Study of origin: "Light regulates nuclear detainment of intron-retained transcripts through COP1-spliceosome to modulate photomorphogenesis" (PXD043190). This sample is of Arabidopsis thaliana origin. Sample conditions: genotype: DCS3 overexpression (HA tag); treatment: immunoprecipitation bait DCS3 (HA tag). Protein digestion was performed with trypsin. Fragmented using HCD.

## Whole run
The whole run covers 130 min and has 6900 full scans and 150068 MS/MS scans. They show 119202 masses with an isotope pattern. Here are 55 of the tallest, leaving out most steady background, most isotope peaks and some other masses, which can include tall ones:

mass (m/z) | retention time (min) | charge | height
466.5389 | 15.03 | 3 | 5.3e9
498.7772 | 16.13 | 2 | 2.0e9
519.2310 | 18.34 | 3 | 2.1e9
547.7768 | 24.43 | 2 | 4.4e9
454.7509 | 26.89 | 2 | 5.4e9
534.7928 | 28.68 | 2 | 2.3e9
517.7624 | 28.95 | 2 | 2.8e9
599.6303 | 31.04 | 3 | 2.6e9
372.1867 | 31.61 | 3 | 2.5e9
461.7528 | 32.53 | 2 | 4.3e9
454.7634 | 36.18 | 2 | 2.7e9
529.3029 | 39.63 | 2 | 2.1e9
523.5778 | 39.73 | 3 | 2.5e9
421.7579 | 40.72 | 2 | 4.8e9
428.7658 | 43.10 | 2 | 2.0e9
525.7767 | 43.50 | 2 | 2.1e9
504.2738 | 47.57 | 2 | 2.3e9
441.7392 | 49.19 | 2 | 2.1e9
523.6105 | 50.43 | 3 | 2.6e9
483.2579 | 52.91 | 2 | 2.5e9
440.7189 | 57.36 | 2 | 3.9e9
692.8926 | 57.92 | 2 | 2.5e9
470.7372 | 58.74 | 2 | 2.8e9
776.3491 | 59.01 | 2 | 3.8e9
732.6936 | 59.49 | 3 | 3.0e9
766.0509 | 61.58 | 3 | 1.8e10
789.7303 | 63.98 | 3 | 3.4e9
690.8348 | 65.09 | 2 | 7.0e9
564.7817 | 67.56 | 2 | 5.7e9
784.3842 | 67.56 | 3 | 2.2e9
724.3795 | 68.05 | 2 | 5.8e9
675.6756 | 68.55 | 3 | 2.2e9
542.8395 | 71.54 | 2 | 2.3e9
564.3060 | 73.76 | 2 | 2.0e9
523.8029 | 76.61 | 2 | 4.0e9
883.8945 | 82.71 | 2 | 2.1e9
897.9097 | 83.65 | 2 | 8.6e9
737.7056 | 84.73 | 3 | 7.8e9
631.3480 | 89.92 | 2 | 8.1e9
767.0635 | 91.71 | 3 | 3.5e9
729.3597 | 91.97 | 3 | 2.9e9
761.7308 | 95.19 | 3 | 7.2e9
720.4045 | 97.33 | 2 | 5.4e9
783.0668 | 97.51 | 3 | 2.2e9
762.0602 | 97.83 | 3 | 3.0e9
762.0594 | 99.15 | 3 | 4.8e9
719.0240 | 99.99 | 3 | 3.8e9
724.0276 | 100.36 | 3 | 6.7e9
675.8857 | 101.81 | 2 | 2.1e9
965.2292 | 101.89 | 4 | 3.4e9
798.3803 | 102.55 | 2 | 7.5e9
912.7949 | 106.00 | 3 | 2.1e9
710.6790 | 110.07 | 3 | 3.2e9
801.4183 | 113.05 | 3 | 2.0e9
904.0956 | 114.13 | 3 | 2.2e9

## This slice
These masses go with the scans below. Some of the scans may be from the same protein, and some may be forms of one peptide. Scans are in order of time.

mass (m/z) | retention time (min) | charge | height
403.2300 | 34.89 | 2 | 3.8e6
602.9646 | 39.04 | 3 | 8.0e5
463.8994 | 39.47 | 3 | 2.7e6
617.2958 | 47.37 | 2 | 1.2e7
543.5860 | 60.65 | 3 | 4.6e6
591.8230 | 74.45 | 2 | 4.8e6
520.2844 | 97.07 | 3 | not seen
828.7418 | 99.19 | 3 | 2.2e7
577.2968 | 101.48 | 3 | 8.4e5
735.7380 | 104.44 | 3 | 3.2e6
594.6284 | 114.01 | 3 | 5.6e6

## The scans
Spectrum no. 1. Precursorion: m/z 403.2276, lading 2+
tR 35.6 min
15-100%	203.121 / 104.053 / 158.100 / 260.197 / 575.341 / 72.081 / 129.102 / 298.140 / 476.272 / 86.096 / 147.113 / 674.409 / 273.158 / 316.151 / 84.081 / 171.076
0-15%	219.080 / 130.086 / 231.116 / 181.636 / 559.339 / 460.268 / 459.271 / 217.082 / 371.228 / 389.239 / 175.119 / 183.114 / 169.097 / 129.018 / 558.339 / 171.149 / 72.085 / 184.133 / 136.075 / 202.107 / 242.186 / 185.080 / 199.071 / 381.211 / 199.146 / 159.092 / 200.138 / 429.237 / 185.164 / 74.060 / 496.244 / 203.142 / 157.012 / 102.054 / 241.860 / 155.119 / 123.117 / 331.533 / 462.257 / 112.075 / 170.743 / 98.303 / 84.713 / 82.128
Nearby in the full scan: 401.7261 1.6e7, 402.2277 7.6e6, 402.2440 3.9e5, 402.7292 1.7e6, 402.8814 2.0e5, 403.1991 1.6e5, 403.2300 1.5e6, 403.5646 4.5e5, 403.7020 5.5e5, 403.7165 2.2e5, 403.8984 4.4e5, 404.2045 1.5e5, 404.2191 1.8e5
Assigned peaks:
y1 +K 147.113
y2 +L 260.197
y3 +E 389.239
y4 +S 476.272
y5 +V 575.341
y6 +V 674.409
b2 +MV 231.116
y1-H2O 129.102
y1-NH3 130.086
y2-H2O 242.186
y3-H2O 371.228
a2 203.121
int. VV-CO 171.149
int. SE-H2O 199.071
int. VV 199.146
int. SE 217.082
int. VSE-H2O 298.140
int. VSE 316.151
int. VSEL 429.237
V immonium 72.081
K-NH3 immonium 84.081
L/I immonium 86.096
E immonium 102.054
M immonium 104.053
Interpretation: MVVSELK
Chance of being right: 0.99

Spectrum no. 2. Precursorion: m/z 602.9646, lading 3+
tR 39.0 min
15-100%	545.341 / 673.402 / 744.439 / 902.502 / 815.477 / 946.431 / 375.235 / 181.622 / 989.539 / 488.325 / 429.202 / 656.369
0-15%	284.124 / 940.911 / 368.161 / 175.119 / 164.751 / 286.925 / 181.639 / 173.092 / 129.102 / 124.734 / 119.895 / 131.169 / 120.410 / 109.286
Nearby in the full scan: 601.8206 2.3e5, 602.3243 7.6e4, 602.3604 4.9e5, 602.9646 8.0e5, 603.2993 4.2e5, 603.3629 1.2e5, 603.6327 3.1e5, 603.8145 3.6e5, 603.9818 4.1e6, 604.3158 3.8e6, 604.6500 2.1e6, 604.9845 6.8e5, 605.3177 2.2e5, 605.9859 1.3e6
Assigned peaks:
y1 +R 175.119
y3 +TV 375.235
y4 +L 488.325
y5 +G 545.341
y6 +Q 673.402
y7 +A 744.439
y8 +A 815.477
y9 +S 902.502
y10 +S 989.539
b2 +AT 173.092
y6-NH3 656.369
b3-H2O 284.124
Interpretation: ATEEGTQTSSAAQGLTVR
Chance of being right: 0.99

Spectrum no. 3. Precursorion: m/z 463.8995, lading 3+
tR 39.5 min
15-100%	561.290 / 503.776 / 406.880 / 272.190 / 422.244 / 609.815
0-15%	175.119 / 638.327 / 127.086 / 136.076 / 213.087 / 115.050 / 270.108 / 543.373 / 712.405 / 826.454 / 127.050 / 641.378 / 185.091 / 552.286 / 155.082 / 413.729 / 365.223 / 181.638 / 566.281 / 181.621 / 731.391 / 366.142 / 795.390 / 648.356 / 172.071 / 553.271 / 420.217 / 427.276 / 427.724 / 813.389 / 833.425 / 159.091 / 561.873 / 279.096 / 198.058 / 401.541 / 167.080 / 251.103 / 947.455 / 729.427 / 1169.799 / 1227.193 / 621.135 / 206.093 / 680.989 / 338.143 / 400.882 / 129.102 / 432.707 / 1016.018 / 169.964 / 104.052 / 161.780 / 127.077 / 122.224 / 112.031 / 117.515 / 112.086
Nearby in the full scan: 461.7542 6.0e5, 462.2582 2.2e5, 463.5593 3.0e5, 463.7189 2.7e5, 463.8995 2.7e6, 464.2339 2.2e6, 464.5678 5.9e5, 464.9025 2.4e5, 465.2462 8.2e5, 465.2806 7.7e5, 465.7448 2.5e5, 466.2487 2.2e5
Assigned peaks:
y1 +R 175.119
y4 +VLR 543.373
y4²⁺ 272.190
y6²⁺ +AD 365.223
y7²⁺ +N 422.244
y8²⁺ +Y 503.776
y9²⁺ +D 561.290
y10²⁺ +P 609.815
y10³⁺ 406.880
y11²⁺ +G 638.327
b2 +GG 115.050
b3 +G 172.071
y3-NH3 427.276
y5-NH3 641.378
y6-NH3 712.405
y7-NH3 826.454
y7-NH3²⁺ 413.729
y9-H2O²⁺ 552.286
b5-H2O 366.142
int. GP-CO 127.086
int. GP 155.082
int. PD-CO 185.091
int. PD 213.087
int. DY-CO 251.103
int. GPD 270.108
int. DY 279.096
R-NH3 immonium 112.086
Y immonium 136.076
Interpretation: GGGPDYNADVLRR
Chance of being right: 0.99

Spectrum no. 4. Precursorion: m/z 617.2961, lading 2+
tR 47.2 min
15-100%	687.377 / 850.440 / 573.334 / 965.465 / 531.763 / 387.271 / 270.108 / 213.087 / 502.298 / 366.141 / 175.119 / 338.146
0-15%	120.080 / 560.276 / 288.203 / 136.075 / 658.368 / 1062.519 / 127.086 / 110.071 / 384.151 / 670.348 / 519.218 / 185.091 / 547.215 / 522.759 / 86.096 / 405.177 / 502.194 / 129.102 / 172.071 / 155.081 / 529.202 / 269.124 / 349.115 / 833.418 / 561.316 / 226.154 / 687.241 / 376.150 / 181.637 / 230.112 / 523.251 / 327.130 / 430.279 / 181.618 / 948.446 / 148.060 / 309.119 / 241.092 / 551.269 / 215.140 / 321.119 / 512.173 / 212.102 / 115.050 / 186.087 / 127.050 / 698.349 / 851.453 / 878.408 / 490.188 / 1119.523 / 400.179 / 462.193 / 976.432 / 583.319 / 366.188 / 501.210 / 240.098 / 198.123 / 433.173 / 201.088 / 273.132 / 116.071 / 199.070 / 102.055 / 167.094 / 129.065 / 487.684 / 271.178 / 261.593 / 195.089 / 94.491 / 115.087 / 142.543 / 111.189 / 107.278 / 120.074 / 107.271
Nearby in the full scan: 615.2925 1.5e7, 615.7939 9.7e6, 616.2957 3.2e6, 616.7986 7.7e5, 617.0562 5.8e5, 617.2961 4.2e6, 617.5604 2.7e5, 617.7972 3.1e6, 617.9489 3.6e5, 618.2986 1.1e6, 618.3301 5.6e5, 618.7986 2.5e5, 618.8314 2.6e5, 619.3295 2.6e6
Against scan 3, this peptide measures about 156.10 Da lighter. The peaks in common include that scan's b2, b3 and y1. Moved by the same mass, divided by the ion's charge: that scan's y4 to 387.271 (y3 here), y10²⁺ to 531.763 (y9²⁺ here), y11²⁺ to 560.276 (y10²⁺ here).
Assigned peaks:
y1 +R 175.119
y2 +L 288.203
y3 +V 387.271
y4 +D 502.298
y5 +A 573.334
y6 +N 687.377
y7 +Y 850.440
y8 +D 965.465
y9 +P 1062.519
y9²⁺ 531.763
y10²⁺ +G 560.276
b2 +GG 115.050
b3 +G 172.071
b4 +P 269.124
b5 +D 384.151
b6 +Y 547.215
y2-NH3 271.178
y6-NH3 670.348
y7-NH3 833.418
y8-NH3 948.446
y9-H2O²⁺ 522.759
y9-NH3²⁺ 523.251
y10-H2O²⁺ 551.269
b5-H2O 366.141
b6-H2O 529.202
a6 519.218
int. GP-CO 127.086
int. GP 155.081
int. PD-CO 185.091
int. NA 186.087
int. GGP 212.102
int. PD 213.087
int. GPD 270.108
int. GGPD 327.130
int. PDY 376.150
int. NADV 400.179
int. GPDY 433.173
L/I immonium 86.096
Y immonium 136.075
Interpretation: GGGPDYNADVLR
Chance of being right: 0.99

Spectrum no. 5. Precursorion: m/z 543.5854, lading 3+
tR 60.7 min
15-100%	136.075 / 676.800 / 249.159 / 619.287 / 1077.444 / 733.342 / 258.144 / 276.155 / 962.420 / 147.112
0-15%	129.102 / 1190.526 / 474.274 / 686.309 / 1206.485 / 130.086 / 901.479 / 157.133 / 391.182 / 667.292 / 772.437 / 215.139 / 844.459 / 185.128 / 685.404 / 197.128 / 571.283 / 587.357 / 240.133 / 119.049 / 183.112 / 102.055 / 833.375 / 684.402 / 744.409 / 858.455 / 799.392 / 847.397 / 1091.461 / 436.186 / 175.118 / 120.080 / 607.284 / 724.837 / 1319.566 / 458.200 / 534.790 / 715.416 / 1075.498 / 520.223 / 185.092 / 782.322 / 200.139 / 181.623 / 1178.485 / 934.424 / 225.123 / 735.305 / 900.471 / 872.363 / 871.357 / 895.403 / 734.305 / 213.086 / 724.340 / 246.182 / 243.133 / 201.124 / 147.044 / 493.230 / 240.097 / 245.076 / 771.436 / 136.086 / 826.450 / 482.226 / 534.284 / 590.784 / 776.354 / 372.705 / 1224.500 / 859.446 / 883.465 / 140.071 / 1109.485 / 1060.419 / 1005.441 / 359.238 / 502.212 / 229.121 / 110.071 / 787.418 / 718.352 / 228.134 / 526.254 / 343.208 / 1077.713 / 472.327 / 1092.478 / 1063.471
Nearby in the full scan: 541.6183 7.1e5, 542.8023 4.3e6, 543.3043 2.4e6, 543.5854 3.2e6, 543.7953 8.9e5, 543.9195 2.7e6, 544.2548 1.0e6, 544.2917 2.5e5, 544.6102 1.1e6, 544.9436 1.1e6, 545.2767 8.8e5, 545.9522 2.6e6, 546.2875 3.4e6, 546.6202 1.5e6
Assigned peaks:
y1 +K 147.112
y2 +E 276.155
y3 +D 391.182
y4 +E 520.223
y5 +F 667.292
y6 +D 782.322
y7 +L 895.403
y8²⁺ +R 526.254
y10²⁺ +GE 619.287
y11²⁺ +D 676.800
y12²⁺ +L 733.342
y1-H2O 129.102
y1-NH3 130.086
y2-H2O 258.144
y4-H2O 502.212
y12-H2O²⁺ 724.340
a2 249.159
int. ED 245.076
int. DGER 458.200
E immonium 102.055
F immonium 120.080
Y immonium 136.075
y12-H2O²⁺ iso1 724.837
Interpretation: YLDGERLDFEDEK
Chance of being right: 0.99
Further peaks fit a co-eluting peptide: ALESPDIALR/2 at m/z 542.80, with y1 175.118, b2 185.128, y3 359.238, y4 472.327, y6 684.402, y7 771.436, y8 900.471

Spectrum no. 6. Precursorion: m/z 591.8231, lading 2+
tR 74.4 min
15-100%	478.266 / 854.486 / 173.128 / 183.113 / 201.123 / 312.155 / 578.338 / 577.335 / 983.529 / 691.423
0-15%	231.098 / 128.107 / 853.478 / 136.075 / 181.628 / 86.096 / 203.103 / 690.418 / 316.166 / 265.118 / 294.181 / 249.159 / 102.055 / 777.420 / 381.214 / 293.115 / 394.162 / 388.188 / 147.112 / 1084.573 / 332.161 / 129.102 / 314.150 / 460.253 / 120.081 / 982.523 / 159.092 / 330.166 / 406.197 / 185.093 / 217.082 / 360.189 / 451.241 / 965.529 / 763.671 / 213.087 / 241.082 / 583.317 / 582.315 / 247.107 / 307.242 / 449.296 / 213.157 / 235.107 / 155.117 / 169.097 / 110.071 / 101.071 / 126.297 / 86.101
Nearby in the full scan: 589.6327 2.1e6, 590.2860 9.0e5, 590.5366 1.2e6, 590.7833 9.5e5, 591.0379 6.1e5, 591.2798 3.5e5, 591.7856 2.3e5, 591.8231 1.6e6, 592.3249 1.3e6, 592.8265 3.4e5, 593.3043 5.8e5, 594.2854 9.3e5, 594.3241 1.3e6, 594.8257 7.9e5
Assigned peaks:
y1 +K 147.112
y2 +F 294.181
y3 +S 381.214
y4 +P 478.266
y5 +V 577.335
y6 +I 690.418
y7 +Y 853.478
y8 +E 982.523
b2 +VT 201.123
b3 +E 330.166
y1-H2O 129.102
y4-H2O 460.253
b2-H2O 183.113
b3-H2O 312.155
a2 173.128
precursor-NH3²⁺ 583.317
int. PS 185.093
int. TE-CO 203.103
int. TE-H2O 213.087
int. TE 231.098
int. SF 235.107
int. EY-CO 265.118
int. EY 293.115
int. PSF-H2O 314.150
int. PSF 332.161
int. EYI-H2O 388.188
int. TEY 394.162
int. EYI 406.197
L/I immonium 86.096
E immonium 102.055
F immonium 120.081
Y immonium 136.075
Interpretation: VTEYIVPSFK
Chance of being right: 0.99

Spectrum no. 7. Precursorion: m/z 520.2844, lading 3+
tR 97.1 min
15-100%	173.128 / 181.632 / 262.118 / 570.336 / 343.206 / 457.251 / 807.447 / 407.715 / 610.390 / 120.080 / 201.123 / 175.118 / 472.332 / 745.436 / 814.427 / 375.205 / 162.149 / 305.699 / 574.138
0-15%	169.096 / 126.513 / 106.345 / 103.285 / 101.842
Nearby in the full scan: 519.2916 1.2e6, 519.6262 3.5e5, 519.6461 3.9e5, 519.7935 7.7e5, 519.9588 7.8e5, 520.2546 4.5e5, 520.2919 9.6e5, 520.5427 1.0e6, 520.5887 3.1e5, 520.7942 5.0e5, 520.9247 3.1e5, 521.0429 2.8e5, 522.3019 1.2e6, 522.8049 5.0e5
Assigned peaks:
y1 +R 175.118
y3 +PA 343.206
y4 +N 457.251
y5 +L 570.336
y7 +PM[Oxidation] 814.427
y7²⁺ 407.715
b2 +TV 201.123
y8-CH4SO 807.447
a2 173.128
int. PA 169.096
int. FN 262.118
F immonium 120.080
Interpretation: TVFNILGPM[Oxidation]LNPAR
Chance of being right: 0.90

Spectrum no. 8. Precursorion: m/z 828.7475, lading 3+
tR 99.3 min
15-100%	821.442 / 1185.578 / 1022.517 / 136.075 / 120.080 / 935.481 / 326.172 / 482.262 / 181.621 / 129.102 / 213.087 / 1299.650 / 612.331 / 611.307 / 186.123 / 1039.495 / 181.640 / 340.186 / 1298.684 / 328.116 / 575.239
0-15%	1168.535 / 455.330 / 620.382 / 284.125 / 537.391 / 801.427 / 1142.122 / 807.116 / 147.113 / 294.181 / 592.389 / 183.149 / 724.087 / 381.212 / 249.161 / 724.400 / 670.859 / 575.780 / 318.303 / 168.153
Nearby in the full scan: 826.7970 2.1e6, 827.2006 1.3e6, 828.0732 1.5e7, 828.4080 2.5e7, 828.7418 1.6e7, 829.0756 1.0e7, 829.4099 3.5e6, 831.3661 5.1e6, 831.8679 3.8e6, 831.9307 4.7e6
Assigned peaks:
y1 +K 147.113
y2 +F 294.181
y3 +S 381.212
y4 +T 482.262
y5 +E 611.307
y6 +I 724.400
y7 +P 821.442
y8 +N 935.481
y9 +S 1022.517
y10 +Y 1185.578
y11 +I 1298.684
b2 +GK 186.123
b5²⁺ +TPL 249.161
b6 +D 612.331
b11 1039.495
b13 +FI 1299.650
y1-H2O 129.102
y10-NH3 1168.535
int. DP 213.087
int. PDA 284.125
int. PLD 326.172
int. DPD 328.116
int. PIE 340.186
F immonium 120.080
Y immonium 136.075
Interpretation: GKTPLDPDASGFIYSNPIETSFK
Chance of being right: 0.99

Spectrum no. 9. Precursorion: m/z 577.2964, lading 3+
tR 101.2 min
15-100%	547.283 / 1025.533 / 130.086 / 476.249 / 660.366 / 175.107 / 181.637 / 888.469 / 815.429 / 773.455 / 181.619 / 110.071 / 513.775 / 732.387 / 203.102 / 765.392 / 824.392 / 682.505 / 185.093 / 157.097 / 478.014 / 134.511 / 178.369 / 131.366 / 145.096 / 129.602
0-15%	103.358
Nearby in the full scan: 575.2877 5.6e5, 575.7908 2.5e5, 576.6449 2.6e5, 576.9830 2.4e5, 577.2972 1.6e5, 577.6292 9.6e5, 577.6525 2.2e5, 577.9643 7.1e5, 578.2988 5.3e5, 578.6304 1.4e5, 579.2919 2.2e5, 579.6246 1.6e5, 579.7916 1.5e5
Assigned peaks:
y4 476.249
y5 +A 547.283
y6 +L 660.366
y7 +L 773.455
y8 +D 888.469
y9 +H 1025.533
b2 +TT 203.102
b2-H2O 185.093
b7-H2O 824.392
a2 175.107
H immonium 110.071
Interpretation: TTEM[Oxidation]LIHDLLAETAR
Chance of being right: 0.99

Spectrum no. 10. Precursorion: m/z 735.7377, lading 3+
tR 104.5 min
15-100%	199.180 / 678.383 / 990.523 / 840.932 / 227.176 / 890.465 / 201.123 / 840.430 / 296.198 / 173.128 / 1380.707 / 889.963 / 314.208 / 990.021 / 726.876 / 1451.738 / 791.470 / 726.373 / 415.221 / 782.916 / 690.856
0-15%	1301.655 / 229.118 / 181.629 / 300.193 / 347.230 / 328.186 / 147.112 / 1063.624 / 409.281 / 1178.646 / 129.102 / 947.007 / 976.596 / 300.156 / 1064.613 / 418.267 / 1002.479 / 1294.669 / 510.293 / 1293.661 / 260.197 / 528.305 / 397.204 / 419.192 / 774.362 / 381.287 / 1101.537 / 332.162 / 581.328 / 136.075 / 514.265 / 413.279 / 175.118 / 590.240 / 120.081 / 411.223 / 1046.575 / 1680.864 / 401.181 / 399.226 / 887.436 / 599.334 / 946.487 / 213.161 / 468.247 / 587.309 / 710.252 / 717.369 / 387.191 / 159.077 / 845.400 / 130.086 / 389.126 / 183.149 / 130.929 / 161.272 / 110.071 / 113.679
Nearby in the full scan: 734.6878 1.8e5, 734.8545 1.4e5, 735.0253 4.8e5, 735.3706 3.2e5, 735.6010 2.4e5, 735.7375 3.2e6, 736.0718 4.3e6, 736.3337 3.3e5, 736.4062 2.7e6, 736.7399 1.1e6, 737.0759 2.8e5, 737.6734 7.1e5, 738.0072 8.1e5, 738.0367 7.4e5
Assigned peaks:
y1 +K 147.112
y2 +I 260.197
y3 +S 347.230
y4 +A 418.267
y5 +Y 581.328
y6 +P 678.383
y7 +I 791.470
y9 +GK 976.596
y10 +S 1063.624
y11 +D 1178.646
y12 +D 1293.661
y13 +S 1380.707
y13²⁺ 690.856
y14 +A 1451.738
y14²⁺ 726.373
y15²⁺ +L 782.916
y16²⁺ +D 840.430
y17²⁺ +V 889.963
y19²⁺ +SL 990.021
y20²⁺ +L 1046.575
b2 +LL 227.176
b3 +S 314.208
y1-H2O 129.102
y1-NH3 130.086
y4-NH3²⁺ 201.123
y14-H2O²⁺ 717.369
b3-H2O 296.198
b4-H2O 409.281
a2 199.180
int. AS 159.077
int. LV 213.161
int. DL 229.118
int. DLA 300.156
int. SLV 300.193
int. LVD 328.186
int. PYA 332.162
int. VDLA 399.226
int. LSLV 413.279
int. SLVD 415.221
int. PYAS 419.192
Y immonium 136.075
y14²⁺ iso1 726.876
y16²⁺ iso1 840.932
y17²⁺ iso1 890.465
y12 iso1 1294.669
Interpretation: LLSLVDLASDDSGKIPYASIK
Chance of being right: 0.99

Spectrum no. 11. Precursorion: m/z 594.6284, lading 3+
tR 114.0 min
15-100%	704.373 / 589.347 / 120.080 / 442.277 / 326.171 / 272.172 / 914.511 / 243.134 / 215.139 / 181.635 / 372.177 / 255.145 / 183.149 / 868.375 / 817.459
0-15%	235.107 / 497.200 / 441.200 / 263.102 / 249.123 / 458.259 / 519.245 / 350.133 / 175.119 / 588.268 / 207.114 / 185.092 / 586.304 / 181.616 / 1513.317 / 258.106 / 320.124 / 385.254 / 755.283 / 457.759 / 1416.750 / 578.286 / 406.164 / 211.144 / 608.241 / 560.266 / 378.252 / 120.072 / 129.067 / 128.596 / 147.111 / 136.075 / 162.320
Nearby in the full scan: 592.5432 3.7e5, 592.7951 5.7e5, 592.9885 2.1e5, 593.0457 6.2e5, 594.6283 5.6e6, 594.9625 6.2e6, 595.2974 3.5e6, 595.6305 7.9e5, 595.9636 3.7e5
Assigned peaks:
y1 +R 175.119
y2 +P 272.172
y3 +I 385.254
y4 +G 442.277
y5 +F 589.347
y6 +D 704.373
y7 +L 817.459
y8 +P 914.511
y8²⁺ 457.759
b2 +IE 243.134
b3 +E 372.177
b4 +F 519.245
b7 +SFD 868.375
y2-NH3 255.145
b5-H2O 588.268
a2 215.139
int. PL-CO 183.149
int. FS-CO 207.114
int. PL 211.144
int. FS 235.107
int. FD 263.102
int. DFG 320.124
int. DPL 326.171
int. SFD 350.133
int. EEF 406.164
int. DPLD 441.200
F immonium 120.080
Interpretation: IEEFSFDPLDFGIPR
Chance of being right: 0.99

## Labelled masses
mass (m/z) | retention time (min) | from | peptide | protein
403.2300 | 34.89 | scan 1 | MVVSELK | T6K12.12
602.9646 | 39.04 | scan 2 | ATEEGTQTSSAAQGLTVR | Eukaryotic translation initiation factor 3 subunit M (Q9LF21)
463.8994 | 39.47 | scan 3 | GGGPDYNADVLRR | PAT1
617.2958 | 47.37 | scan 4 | GGGPDYNADVLR | PAT1
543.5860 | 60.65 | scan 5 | YLDGERLDFEDEK | RING-type E3 ubiquitin transferase (A0A7G2ERR4)
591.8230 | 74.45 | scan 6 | VTEYIVPSFK | Eukaryotic translation initiation factor 3 subunit M (Q9LF21)
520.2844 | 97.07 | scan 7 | TVFNILGPM[Oxidation]LNPAR | PAT1
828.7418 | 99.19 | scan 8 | GKTPLDPDASGFIYSNPIETSFK | T6K12.12
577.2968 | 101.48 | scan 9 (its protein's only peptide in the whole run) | TTEM[Oxidation]LIHDLLAETAR | JASSY (rests on one peptide)
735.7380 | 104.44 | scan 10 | LLSLVDLASDDSGKIPYASIK | Eukaryotic translation initiation factor 3 subunit M (Q9LF21)
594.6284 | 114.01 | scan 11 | IEEFSFDPLDFGIPR | PAT1

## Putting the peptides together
- Scans 1 and 8: 2 peptides of T6K12.12 protein (T6K12.12, Q9M8Y2). These scans cover residues 457-479 and 540-546 of its 913 residues.
- Scans 2, 6 and 10: 3 peptides of Eukaryotic translation initiation factor 3 subunit M (At5g15610, Q9LF21). These scans cover residues 151-160, 301-321 and 425-442 of its 442 residues.
- Scans 3, 4, 7 and 11: 4 peptides of Anthranilate phosphoribosyltransferase, chloroplastic (PAT1, Q02166). These scans cover residues 277-290, 346-360 and 368-380 of its 444 residues.